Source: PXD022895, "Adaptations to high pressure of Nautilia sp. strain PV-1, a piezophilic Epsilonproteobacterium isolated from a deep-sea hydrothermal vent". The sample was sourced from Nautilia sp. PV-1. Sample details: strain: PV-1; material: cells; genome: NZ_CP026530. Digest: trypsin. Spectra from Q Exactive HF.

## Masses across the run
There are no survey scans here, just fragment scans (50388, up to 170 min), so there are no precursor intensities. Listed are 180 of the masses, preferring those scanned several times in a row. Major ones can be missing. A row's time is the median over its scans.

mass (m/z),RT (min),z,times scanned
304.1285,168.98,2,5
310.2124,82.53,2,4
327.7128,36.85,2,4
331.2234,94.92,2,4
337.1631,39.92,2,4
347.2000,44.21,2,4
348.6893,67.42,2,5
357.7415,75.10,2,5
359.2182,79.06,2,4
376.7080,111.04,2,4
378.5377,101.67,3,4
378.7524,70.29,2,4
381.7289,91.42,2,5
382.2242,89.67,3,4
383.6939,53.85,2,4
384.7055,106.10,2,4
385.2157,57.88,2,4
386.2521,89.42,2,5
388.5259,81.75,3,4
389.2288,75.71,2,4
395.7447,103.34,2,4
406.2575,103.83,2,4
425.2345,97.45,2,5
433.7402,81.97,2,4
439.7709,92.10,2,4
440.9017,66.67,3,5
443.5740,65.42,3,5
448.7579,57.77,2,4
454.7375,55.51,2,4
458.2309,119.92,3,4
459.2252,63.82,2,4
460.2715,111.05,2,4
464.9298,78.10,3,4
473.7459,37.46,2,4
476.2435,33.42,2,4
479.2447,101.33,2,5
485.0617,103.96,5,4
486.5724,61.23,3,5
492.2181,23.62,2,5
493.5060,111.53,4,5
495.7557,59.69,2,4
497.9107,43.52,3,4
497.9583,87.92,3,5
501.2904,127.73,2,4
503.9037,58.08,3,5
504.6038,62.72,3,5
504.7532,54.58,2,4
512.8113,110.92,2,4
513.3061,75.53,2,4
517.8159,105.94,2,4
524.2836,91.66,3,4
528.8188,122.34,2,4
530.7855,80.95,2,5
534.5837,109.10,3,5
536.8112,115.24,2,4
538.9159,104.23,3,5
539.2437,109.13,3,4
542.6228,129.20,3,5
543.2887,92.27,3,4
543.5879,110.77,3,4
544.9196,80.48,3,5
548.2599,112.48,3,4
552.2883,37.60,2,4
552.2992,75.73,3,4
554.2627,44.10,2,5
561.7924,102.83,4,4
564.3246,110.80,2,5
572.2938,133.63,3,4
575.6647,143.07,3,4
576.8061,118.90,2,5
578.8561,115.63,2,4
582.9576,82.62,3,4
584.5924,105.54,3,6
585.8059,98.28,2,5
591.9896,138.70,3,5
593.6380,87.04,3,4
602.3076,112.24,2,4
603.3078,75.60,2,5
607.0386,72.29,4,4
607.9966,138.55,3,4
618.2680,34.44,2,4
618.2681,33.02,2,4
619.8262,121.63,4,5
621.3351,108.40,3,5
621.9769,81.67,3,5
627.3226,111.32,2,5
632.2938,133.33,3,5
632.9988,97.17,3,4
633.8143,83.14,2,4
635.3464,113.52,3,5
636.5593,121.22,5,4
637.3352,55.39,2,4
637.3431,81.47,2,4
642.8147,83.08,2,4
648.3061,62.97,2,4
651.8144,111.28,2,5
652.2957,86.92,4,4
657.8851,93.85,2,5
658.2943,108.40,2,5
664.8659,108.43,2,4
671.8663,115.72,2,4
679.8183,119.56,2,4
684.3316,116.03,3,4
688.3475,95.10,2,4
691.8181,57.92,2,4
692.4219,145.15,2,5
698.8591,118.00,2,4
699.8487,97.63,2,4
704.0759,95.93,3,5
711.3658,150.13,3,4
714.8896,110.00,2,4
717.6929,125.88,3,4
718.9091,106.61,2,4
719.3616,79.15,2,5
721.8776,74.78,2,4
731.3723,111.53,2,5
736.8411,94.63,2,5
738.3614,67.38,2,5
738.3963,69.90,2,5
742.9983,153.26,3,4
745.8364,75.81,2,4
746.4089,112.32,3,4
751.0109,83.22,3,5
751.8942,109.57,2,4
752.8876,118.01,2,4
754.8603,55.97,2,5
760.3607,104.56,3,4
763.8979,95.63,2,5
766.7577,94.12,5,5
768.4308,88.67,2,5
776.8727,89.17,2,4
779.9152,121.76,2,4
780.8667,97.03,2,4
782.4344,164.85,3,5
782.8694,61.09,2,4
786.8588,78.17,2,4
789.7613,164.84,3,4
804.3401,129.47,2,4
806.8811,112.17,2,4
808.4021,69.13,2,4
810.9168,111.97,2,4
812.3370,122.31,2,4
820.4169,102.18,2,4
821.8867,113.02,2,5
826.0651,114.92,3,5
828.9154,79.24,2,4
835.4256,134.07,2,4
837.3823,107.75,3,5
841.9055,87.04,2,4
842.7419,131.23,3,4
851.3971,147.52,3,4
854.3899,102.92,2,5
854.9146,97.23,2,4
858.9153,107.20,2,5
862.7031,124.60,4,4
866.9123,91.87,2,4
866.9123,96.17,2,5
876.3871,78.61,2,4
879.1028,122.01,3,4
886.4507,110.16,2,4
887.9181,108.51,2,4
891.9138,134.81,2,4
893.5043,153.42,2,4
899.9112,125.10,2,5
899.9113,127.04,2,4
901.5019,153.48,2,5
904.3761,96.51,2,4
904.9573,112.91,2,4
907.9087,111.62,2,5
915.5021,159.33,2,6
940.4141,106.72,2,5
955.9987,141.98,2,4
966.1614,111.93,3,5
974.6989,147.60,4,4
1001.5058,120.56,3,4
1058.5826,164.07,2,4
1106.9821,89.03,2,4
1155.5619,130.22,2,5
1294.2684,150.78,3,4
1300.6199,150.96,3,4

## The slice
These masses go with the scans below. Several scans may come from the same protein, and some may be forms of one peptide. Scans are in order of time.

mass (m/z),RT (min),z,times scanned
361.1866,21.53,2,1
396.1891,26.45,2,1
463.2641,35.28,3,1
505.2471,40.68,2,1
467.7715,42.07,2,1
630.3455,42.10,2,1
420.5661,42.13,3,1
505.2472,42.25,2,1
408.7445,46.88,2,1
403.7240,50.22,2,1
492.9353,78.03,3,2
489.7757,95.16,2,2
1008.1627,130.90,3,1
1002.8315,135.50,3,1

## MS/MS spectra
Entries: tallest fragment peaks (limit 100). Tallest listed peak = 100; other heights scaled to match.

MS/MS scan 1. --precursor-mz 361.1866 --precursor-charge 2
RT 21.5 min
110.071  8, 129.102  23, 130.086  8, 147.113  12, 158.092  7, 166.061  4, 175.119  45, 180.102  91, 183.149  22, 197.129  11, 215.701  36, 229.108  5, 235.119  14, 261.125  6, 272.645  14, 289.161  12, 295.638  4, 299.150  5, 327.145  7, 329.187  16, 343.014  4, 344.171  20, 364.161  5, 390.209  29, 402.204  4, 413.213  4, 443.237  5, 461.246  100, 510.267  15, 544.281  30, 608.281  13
Marked peaks:
* 175.119 = y1 +R
* 289.161 = y3 +GG
* 390.209 = y4 +T
* 461.246 = y5 +A
* 608.281 = y6 +M(+15.99)
* 261.125 = b2 +LM(+15.99)
* 158.092 = y1-NH3
* 443.237 = y5-H2O
* 544.281 = y6-CH4SO
* 295.638 = y6-H2O²⁺
* 197.129 = b2-CH4SO
* 329.187 = prec-CH4SO²⁺
Assignment: LM(+15.99)ATGGR [confident]
From: Phosphoribosylamine--glycine ligase (purD, B9L9E7, Nautilia profundicola)

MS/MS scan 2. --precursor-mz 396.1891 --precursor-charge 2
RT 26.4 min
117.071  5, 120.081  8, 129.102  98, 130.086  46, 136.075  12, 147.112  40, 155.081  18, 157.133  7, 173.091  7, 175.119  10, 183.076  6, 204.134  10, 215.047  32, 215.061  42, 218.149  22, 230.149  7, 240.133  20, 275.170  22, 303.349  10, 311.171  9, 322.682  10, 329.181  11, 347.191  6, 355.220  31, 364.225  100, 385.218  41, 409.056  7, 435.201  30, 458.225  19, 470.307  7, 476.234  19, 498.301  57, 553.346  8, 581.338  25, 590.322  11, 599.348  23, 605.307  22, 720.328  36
Marked peaks:
* 147.112 = y1 +K
* 204.134 = y2 +G
* 275.170 = y3 +A
* 435.201 = y4 +C(+57.02)
* 605.307 = y6 +GL
* 720.328 = y7 +D
* 129.102 = y1-H2O
* 130.086 = y1-NH3
Assignment: ADGLC(+57.02)AGK [fairly confident]
From: Phosphoribosylamine--glycine ligase (purD, B9L9E7, Nautilia profundicola)

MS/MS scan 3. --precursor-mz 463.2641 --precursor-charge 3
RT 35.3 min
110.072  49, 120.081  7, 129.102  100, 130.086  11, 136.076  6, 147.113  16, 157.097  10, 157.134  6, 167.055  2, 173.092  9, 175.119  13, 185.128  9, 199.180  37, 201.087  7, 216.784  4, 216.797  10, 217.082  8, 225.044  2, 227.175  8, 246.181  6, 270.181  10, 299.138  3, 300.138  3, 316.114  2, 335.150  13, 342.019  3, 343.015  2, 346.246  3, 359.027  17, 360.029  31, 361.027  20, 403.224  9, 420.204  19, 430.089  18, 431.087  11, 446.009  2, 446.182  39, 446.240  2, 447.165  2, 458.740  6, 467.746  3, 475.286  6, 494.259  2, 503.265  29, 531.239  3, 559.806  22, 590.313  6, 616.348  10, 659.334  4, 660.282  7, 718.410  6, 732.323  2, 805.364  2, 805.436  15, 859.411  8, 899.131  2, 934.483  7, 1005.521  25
Marked peaks:
* 147.113 = y1 +K
* 346.246 = y3 +AK
* 475.286 = y4 +E
* 590.313 = y5 +D
* 718.410 = y6 +K
* 805.436 = y7 +S
* 403.224 = y7²⁺
* 934.483 = y8 +E
* 467.746 = y8²⁺
* 1005.521 = y9 +A
* 503.265 = y9²⁺
* 559.806 = y10²⁺ +I
* 616.348 = y11²⁺ +I
* 157.097 = b2 +GV
* 270.181 = b3 +I
* 130.086 = y1-NH3
* 458.740 = y8-H2O²⁺
* 494.259 = y9-H2O²⁺
* 129.102 = a2
* 157.134 = internal IA-CO
* 173.092 = internal AE-CO
* 185.128 = internal IA
* 199.180 = internal II-CO
* 201.087 = internal AE
* 217.082 = internal ES
* 227.175 = internal II
* 316.114 = internal DEA
Assignment: GVIIAESKDEAKK [confident]
From: Phosphoribosylamine--glycine ligase (purD, B9L9E7, Nautilia profundicola)

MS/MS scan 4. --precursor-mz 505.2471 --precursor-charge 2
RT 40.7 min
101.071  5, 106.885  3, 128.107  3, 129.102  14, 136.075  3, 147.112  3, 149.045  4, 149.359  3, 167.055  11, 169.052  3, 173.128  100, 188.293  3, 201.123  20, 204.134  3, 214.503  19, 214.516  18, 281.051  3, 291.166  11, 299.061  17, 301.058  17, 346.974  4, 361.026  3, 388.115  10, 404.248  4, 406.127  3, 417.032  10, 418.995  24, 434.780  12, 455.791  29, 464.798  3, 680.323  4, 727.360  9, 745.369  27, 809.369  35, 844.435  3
Marked peaks:
* 147.112 = y1 +K
* 204.134 = y2 +G
* 291.166 = y3 +S
* 404.248 = y4 +L
* 680.323 = y6 +EM(+15.99)
* 809.369 = y7 +E
* 201.123 = b2 +TV
* 129.102 = y1-H2O
* 745.369 = y7-CH4SO
* 844.435 = y8-CH4SO
* 173.128 = a2
* 388.115 = internal EEM(+15.99)-H2O
* 406.127 = internal EEM(+15.99)
Assignment: TVEEM(+15.99)LSGK [confident]
From: Phosphoribosylamine--glycine ligase (purD, B9L9E7, Nautilia profundicola)

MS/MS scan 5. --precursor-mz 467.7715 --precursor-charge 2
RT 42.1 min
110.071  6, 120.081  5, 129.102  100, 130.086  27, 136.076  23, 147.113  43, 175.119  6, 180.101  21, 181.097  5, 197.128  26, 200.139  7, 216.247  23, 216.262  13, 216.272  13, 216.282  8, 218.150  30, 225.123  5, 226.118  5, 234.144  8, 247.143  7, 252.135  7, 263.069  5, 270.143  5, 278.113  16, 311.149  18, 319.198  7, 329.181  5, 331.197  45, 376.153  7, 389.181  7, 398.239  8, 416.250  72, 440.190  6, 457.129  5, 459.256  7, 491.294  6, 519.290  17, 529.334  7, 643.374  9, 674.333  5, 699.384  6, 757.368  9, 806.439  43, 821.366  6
Marked peaks:
* 147.113 = y1 +K
* 218.150 = y2 +A
* 319.198 = y3 +T
* 416.250 = y4 +P
* 529.334 = y5 +I
* 643.374 = y6 +N
* 806.439 = y7 +Y
* 519.290 = b4
* 129.102 = y1-H2O
* 130.086 = y1-NH3
* 200.139 = y2-H2O
* 398.239 = y4-H2O
* 389.181 = b3-NH3
* 699.384 = b6-H2O
* 491.294 = a4
* 459.256 = prec-NH3²⁺
* 252.135 = internal PTA-H2O
* 270.143 = internal PTA
* 278.113 = internal YN
* 136.076 = Imm-Y
Assignment: KYNIPTAK [confident]
From: Phosphoribosylamine--glycine ligase (purD, B9L9E7, Nautilia profundicola)
Probable co-eluting peptide: IM(+15.99)DIDPSK (2+, m/z 467.73): y2 234.144, y3 331.197, b3 376.153, y6 674.333, y7 821.366

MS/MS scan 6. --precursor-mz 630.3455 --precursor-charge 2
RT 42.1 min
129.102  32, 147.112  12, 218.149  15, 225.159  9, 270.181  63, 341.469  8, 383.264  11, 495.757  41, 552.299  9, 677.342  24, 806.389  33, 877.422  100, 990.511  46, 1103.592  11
Relative to scan 3, this peptide measures about 128.09 Da lighter. Shared peaks include that scan's b3 and y1. Moved by the same mass, divided by the ion's charge: that scan's y3 to 218.149 (y2 here), y7 to 677.342 (y6 here), y8 to 806.389 (y7 here), y9 to 877.422 (y8 here), y10²⁺ to 495.757 (y9²⁺ here).
Marked peaks:
* 147.112 = y1 +K
* 218.149 = y2 +A
* 677.342 = y6
* 806.389 = y7 +E
* 877.422 = y8 +A
* 990.511 = y9 +I
* 495.757 = y9²⁺
* 1103.592 = y10 +I
* 552.299 = y10²⁺
* 270.181 = b3 +GVI
* 383.264 = b4 +I
* 129.102 = a2
Assignment: GVIIAESKDEAK [confident]
From: Phosphoribosylamine--glycine ligase (purD, B9L9E7, Nautilia profundicola)

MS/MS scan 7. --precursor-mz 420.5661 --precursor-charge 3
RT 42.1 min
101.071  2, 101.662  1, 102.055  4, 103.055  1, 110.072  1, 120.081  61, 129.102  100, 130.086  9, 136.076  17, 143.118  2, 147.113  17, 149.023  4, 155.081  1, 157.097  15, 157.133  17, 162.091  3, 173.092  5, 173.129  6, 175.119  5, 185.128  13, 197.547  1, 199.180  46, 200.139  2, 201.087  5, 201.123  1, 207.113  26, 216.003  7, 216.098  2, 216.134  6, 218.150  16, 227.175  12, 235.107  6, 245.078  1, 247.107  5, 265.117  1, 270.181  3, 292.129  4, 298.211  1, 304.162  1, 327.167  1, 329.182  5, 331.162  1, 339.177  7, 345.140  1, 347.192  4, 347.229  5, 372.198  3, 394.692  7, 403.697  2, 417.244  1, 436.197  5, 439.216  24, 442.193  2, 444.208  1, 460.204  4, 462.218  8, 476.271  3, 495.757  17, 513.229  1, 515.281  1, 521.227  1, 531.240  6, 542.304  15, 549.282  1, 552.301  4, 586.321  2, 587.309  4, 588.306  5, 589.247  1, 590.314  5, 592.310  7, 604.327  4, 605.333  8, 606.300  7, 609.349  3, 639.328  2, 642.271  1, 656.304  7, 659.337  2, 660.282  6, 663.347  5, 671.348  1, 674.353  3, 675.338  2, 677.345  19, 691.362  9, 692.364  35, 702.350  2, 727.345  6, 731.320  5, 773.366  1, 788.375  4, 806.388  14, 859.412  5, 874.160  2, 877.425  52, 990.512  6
The same neutral mass as scan 6, at another charge and at about the same time. Recurring here: scan 6's y1, y2, y6, y7, y8, y9, y9²⁺ and y10²⁺.
Marked peaks:
* 147.113 = y1 +K
* 218.150 = y2 +A
* 347.192 = y3 +E
* 462.218 = y4 +D
* 590.314 = y5 +K
* 677.345 = y6 +S
* 339.177 = y6²⁺
* 806.388 = y7 +E
* 403.697 = y7²⁺
* 877.425 = y8 +A
* 439.216 = y8²⁺
* 990.512 = y9 +I
* 495.757 = y9²⁺
* 552.301 = y10²⁺ +I
* 157.097 = b2 +GV
* 270.181 = b3 +I
* 130.086 = y1-NH3
* 200.139 = y2-H2O
* 201.123 = y2-NH3
* 329.182 = y3-H2O
* 444.208 = y4-H2O
* 659.337 = y6-H2O
* 788.375 = y7-H2O
* 394.692 = y7-H2O²⁺
* 859.412 = y8-H2O
* 129.102 = a2
* 157.133 = internal IA-CO
* 173.092 = internal AE-CO
* 185.128 = internal IA
* 199.180 = internal II-CO
* 201.087 = internal AE
* 216.134 = internal SK
* 227.175 = internal II
* 245.078 = internal DE
* 298.211 = internal IIA
* 331.162 = internal SKD
* 460.204 = internal ESKD
* 102.055 = Imm-E
Assignment: GVIIAESKDEAK [confident]
From: Phosphoribosylamine--glycine ligase (purD, B9L9E7, Nautilia profundicola)
Probable co-eluting peptide: AYGLGGM(+15.99)R (2+, m/z 420.71): y1 175.119, b2 235.107, b3 292.129, y4 436.197, y5 549.282, y6 606.300

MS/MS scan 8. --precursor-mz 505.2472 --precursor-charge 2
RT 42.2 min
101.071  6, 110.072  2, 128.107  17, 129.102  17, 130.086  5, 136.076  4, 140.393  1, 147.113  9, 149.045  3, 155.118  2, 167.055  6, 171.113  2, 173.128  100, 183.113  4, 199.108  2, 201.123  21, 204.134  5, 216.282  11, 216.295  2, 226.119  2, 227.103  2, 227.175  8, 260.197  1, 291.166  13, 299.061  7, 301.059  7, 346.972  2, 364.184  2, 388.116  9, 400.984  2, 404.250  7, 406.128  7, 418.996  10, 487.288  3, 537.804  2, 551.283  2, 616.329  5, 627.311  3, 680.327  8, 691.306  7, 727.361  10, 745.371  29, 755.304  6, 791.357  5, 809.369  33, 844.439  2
The same precursor as scan 4, but 2 min later. Recurring here: scan 4's b2, y1, y2, y3, y4, y6 and y7.
Marked peaks:
* 147.113 = y1 +K
* 204.134 = y2 +G
* 291.166 = y3 +S
* 404.250 = y4 +L
* 551.283 = y5 +M(+15.99)
* 680.327 = y6 +E
* 809.369 = y7 +E
* 201.123 = b2 +TV
* 129.102 = y1-H2O
* 130.086 = y1-NH3
* 487.288 = y5-CH4SO
* 616.329 = y6-CH4SO
* 745.371 = y7-CH4SO
* 791.357 = y7-H2O
* 844.439 = y8-CH4SO
* 183.113 = b2-H2O
* 173.128 = a2
* 388.116 = internal EEM(+15.99)-H2O
* 406.128 = internal EEM(+15.99)
Assignment: TVEEM(+15.99)LSGK [confident]
From: Phosphoribosylamine--glycine ligase (purD, B9L9E7, Nautilia profundicola)

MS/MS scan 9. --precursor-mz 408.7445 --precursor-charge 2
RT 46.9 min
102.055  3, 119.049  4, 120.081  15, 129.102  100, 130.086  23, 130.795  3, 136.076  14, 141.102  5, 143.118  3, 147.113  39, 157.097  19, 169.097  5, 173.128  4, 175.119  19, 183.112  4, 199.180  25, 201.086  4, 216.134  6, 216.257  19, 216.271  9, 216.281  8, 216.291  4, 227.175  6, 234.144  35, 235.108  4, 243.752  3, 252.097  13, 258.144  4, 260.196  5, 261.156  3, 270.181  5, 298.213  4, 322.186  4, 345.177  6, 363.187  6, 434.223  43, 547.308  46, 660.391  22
Relative to scan 6, the neutral mass is about 443.20 Da lighter. Shared peaks include that scan's b3 and y1. Moved by the same mass: scan 6's y6 to 234.144 (y2 here), y7 to 363.187 (y3 here), y8 to 434.223 (y4 here), y9 to 547.308 (y5 here), y10 to 660.391 (y6 here).
Marked peaks:
* 147.113 = y1 +K
* 234.144 = y2 +S
* 363.187 = y3 +E
* 434.223 = y4 +A
* 547.308 = y5 +I
* 660.391 = y6 +I
* 157.097 = b2 +GV
* 270.181 = b3 +I
* 130.086 = y1-NH3
* 216.134 = y2-H2O
* 345.177 = y3-H2O
* 322.186 = y6-NH3²⁺
* 129.102 = a2
* 199.180 = internal II-CO
* 201.086 = internal AE
* 227.175 = internal II
* 298.213 = internal IIA
* 102.055 = Imm-E
Assignment: GVIIAESK [confident]
From: Phosphoribosylamine--glycine ligase (purD, B9L9E7, Nautilia profundicola)

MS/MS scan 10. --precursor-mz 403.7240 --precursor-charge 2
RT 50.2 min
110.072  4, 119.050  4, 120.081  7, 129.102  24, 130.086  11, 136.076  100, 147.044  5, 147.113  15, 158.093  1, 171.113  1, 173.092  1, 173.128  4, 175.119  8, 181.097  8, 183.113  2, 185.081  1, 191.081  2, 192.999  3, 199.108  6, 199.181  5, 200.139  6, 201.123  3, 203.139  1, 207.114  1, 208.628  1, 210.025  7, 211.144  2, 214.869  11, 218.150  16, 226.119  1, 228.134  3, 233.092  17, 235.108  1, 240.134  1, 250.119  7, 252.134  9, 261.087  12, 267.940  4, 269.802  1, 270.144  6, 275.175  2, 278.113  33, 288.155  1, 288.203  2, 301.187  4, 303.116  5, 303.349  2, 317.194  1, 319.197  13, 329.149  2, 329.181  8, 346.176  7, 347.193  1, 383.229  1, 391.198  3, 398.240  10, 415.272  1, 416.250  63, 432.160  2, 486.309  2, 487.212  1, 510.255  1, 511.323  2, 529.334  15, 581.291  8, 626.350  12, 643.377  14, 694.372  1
Compared with scan 5, the neutral mass is about 128.10 Da lighter. Recurring here: scan 5's y1, y2, y3, y4, y5 and y6. Shifted by that mass: scan 5's b4 to 391.198 (b3 here).
Marked peaks:
* 147.113 = y1 +K
* 218.150 = y2 +A
* 319.197 = y3 +T
* 416.250 = y4 +P
* 208.628 = y4²⁺
* 529.334 = y5 +I
* 643.377 = y6 +N
* 278.113 = b2 +YN
* 391.198 = b3 +I
* 129.102 = y1-H2O
* 130.086 = y1-NH3
* 200.139 = y2-H2O
* 201.123 = y2-NH3
* 301.187 = y3-H2O
* 398.240 = y4-H2O
* 511.323 = y5-H2O
* 626.350 = y6-NH3
* 261.087 = b2-NH3
* 250.119 = a2
* 171.113 = internal PT-CO
* 173.092 = internal TA
* 181.097 = internal PT-H2O
* 199.108 = internal PT
* 211.144 = internal IP
* 228.134 = internal NI
* 252.134 = internal PTA-H2O
* 270.144 = internal PTA
* 383.229 = internal IPTA
* 136.076 = Imm-Y
Assignment: YNIPTAK [confident]
From: Phosphoribosylamine--glycine ligase (purD, B9L9E7, Nautilia profundicola)

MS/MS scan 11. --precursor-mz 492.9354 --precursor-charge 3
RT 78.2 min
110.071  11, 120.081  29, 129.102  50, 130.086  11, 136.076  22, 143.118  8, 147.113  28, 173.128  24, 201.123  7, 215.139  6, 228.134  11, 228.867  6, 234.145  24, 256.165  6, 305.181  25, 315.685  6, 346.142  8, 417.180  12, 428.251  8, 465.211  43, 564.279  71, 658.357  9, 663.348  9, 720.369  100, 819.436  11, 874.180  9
Marked peaks:
* 147.113 = y1 +K
* 234.145 = y2 +S
* 305.181 = y3 +A
* 465.211 = y4 +C(+57.02)
* 564.279 = y5 +V
* 663.348 = y6 +V
* 720.369 = y7 +G
* 819.436 = y8 +V
* 658.357 = b6
* 129.102 = y1-H2O
* 130.086 = y1-NH3
* 228.134 = internal AVG
* 256.165 = internal VGV
* 346.142 = internal DMV
* 417.180 = internal DMVA
Assignment: IKDMVAVGVVC(+57.02)ASK [confident]
From: Phosphoribosylamine--glycine ligase (purD, B9L9E7, Nautilia profundicola)

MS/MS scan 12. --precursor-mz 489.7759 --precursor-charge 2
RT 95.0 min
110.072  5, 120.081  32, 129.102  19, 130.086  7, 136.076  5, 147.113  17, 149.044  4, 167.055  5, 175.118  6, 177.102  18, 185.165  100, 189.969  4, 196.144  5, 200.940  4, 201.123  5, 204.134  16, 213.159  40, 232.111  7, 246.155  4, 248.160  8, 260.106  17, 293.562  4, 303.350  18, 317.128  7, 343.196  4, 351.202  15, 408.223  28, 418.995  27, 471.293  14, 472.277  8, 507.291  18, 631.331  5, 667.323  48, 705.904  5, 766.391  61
Marked peaks:
* 147.113 = y1 +K
* 204.134 = y2 +G
* 351.202 = y3 +F
* 408.223 = y4 +G
* 507.291 = y5 +V
* 667.323 = y6 +C(+57.02)
* 766.391 = y7 +V
* 213.159 = b2 +VL
* 129.102 = y1-H2O
* 130.086 = y1-NH3
* 185.165 = a2
* 232.111 = internal VC(+57.02)-CO
* 260.106 = internal VC(+57.02)
* 317.128 = internal C(+57.02)VG
* 120.081 = Imm-F
Assignment: VLVC(+57.02)VGFGK [confident]
From: Phosphoribosylamine--glycine ligase (purD, B9L9E7, Nautilia profundicola)

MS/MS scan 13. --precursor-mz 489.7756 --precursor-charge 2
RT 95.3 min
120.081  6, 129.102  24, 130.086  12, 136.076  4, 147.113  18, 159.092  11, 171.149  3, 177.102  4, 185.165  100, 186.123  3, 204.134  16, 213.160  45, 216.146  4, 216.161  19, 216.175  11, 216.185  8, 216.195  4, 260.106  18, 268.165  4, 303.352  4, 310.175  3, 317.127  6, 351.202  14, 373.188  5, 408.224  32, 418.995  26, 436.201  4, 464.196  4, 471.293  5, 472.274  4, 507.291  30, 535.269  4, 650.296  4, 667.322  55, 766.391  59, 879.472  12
The same precursor as scan 12 and at about the same time. The peaks in common include that scan's b2, y1, y2, y3, y4, y5, y6 and y7.
Marked peaks:
* 147.113 = y1 +K
* 204.134 = y2 +G
* 351.202 = y3 +F
* 408.224 = y4 +G
* 507.291 = y5 +V
* 667.322 = y6 +C(+57.02)
* 766.391 = y7 +V
* 879.472 = y8 +L
* 213.160 = b2 +VL
* 129.102 = y1-H2O
* 130.086 = y1-NH3
* 186.123 = y2-H2O
* 650.296 = y6-NH3
* 185.165 = a2
* 260.106 = internal VC(+57.02)
* 317.127 = internal C(+57.02)VG
* 373.188 = internal LVC(+57.02)
* 464.196 = internal C(+57.02)VGF
* 120.081 = Imm-F
Assignment: VLVC(+57.02)VGFGK [confident]
From: Phosphoribosylamine--glycine ligase (purD, B9L9E7, Nautilia profundicola)

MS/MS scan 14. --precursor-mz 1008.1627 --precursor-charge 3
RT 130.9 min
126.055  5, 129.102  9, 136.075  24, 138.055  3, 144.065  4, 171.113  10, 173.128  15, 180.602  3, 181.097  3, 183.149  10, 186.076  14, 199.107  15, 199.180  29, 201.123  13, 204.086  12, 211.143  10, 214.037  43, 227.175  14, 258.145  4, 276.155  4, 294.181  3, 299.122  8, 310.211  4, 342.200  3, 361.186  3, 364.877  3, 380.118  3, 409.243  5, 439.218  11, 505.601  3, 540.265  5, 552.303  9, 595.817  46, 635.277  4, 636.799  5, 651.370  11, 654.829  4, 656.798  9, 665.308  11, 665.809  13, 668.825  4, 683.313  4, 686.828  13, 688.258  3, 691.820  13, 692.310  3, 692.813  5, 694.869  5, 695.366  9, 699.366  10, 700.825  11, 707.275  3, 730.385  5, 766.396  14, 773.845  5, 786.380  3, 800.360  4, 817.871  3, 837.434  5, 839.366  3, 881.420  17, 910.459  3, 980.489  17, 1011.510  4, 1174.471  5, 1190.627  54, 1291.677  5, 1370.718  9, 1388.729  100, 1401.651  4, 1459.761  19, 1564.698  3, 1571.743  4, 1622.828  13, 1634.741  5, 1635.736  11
Marked peaks:
* 276.155 = y2 +EK
* 439.218 = y3 +Y
* 552.303 = y4 +L
* 651.370 = y5 +V
* 766.396 = y6 +D
* 881.420 = y7 +D
* 980.489 = y8 +V
* 1190.627 = y10 +PL
* 595.817 = y10²⁺
* 1291.677 = y11 +T
* 1388.729 = y12 +P
* 694.869 = y12²⁺
* 1459.761 = y13 +A
* 730.385 = y13²⁺
* 1622.828 = y14 +Y
* 227.175 = b2 +LL
* 342.200 = b3 +D
* 699.366 = b7
* 910.459 = b9 +PN
* 1011.510 = b10 +T
* 636.799 = b13²⁺ +GGM(+15.99)
* 665.308 = b14²⁺ +G
* 700.825 = b15²⁺ +A
* 1634.741 = b17 +YA
* 817.871 = b17²⁺
* 129.102 = y1-H2O
* 258.145 = y2-H2O
* 1370.718 = y12-H2O
* 656.798 = b14-NH3²⁺
* 691.820 = b15-H2O²⁺
* 692.310 = b15-NH3²⁺
* 773.845 = b16-NH3²⁺
* 199.180 = a2
* 171.113 = internal PT-CO
* 181.097 = internal PT-H2O
* 183.149 = internal PL-CO
* 199.107 = internal PT
* 211.143 = internal PL
* 310.211 = internal PLV
* 409.243 = internal PTPL
* 540.265 = internal PLVDD
* 136.075 = Imm-Y
* 665.809 = b14²⁺ M+1
* 692.813 = b15-NH3²⁺ M+1
Assignment: LLDGDKGPNTGGM(+15.99)GAYAPTPLVDDVLYEK [confident]
From: Phosphoribosylamine--glycine ligase (purD, B9L9E7, Nautilia profundicola)

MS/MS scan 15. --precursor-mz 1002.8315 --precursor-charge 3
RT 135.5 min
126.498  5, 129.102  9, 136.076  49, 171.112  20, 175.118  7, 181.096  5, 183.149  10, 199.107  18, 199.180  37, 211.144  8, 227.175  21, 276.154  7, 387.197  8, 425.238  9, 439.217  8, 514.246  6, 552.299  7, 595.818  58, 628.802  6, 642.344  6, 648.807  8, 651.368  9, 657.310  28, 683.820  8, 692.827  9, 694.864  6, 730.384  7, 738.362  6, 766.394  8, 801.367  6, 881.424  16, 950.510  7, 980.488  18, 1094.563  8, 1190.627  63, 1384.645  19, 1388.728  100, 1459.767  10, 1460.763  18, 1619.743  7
Against scan 14, this peptide measures about 15.99 Da lighter. Recurring here: scan 14's y7, y8, y10, y10²⁺, y12, y12²⁺, y13 and y13²⁺. Moved by the same mass, divided by the ion's charge: that scan's b13²⁺ to 628.802, b14²⁺ to 657.310, b15²⁺ to 692.827.
Marked peaks:
* 276.154 = y2 +EK
* 439.217 = y3 +Y
* 552.299 = y4 +L
* 651.368 = y5 +V
* 766.394 = y6 +D
* 881.424 = y7 +D
* 980.488 = y8 +V
* 1190.627 = y10 +PL
* 595.818 = y10²⁺
* 1388.728 = y12 +PT
* 694.864 = y12²⁺
* 1459.767 = y13 +A
* 730.384 = y13²⁺
* 227.175 = b2 +LL
* 514.246 = b5 +DGD
* 642.344 = b6 +K
* 628.802 = b13²⁺
* 657.310 = b14²⁺ +G
* 1384.645 = b15 +A
* 692.827 = b15²⁺
* 129.102 = y1-H2O
* 683.820 = b15-H2O²⁺
* 801.367 = b17-NH3²⁺
* 199.180 = a2
* 171.112 = internal PT-CO
* 181.096 = internal PT-H2O
* 183.149 = internal PL-CO
* 199.107 = internal PT
* 211.144 = internal PL
* 425.238 = internal PLVD
* 136.076 = Imm-Y
* 1460.763 = y13 M+1
Assignment: LLDGDKGPNTGGMGAYAPTPLVDDVLYEK [confident]
From: Phosphoribosylamine--glycine ligase (purD, B9L9E7, Nautilia profundicola)

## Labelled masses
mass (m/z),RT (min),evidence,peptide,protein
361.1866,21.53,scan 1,LM(+15.99)ATGGR,purD
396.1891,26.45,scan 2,ADGLC(+57.02)AGK,purD
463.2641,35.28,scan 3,GVIIAESKDEAKK,purD
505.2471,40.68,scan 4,TVEEM(+15.99)LSGK,purD
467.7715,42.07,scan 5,KYNIPTAK,purD
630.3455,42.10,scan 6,GVIIAESKDEAK,purD
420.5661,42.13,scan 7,GVIIAESKDEAK,purD
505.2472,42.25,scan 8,TVEEM(+15.99)LSGK,purD
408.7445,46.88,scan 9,GVIIAESK,purD
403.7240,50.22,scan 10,YNIPTAK,purD
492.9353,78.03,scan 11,IKDMVAVGVVC(+57.02)ASK,purD
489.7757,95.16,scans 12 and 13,VLVC(+57.02)VGFGK,purD
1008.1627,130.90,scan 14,LLDGDKGPNTGGM(+15.99)GAYAPTPLVDDVLYEK,purD
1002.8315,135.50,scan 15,LLDGDKGPNTGGMGAYAPTPLVDDVLYEK,purD

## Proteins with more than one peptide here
- Scans 1, 2, 3, 4, 5, 6, 7, 8, 9, 10, 11, 12, 13, 14 and 15: 11 peptides of Phosphoribosylamine--glycine ligase (purD, B9L9E7, Nautilia profundicola). These scans cover residues 108-115, 141-170, 213-241, 320-333 and 369-384 of its 417 residues.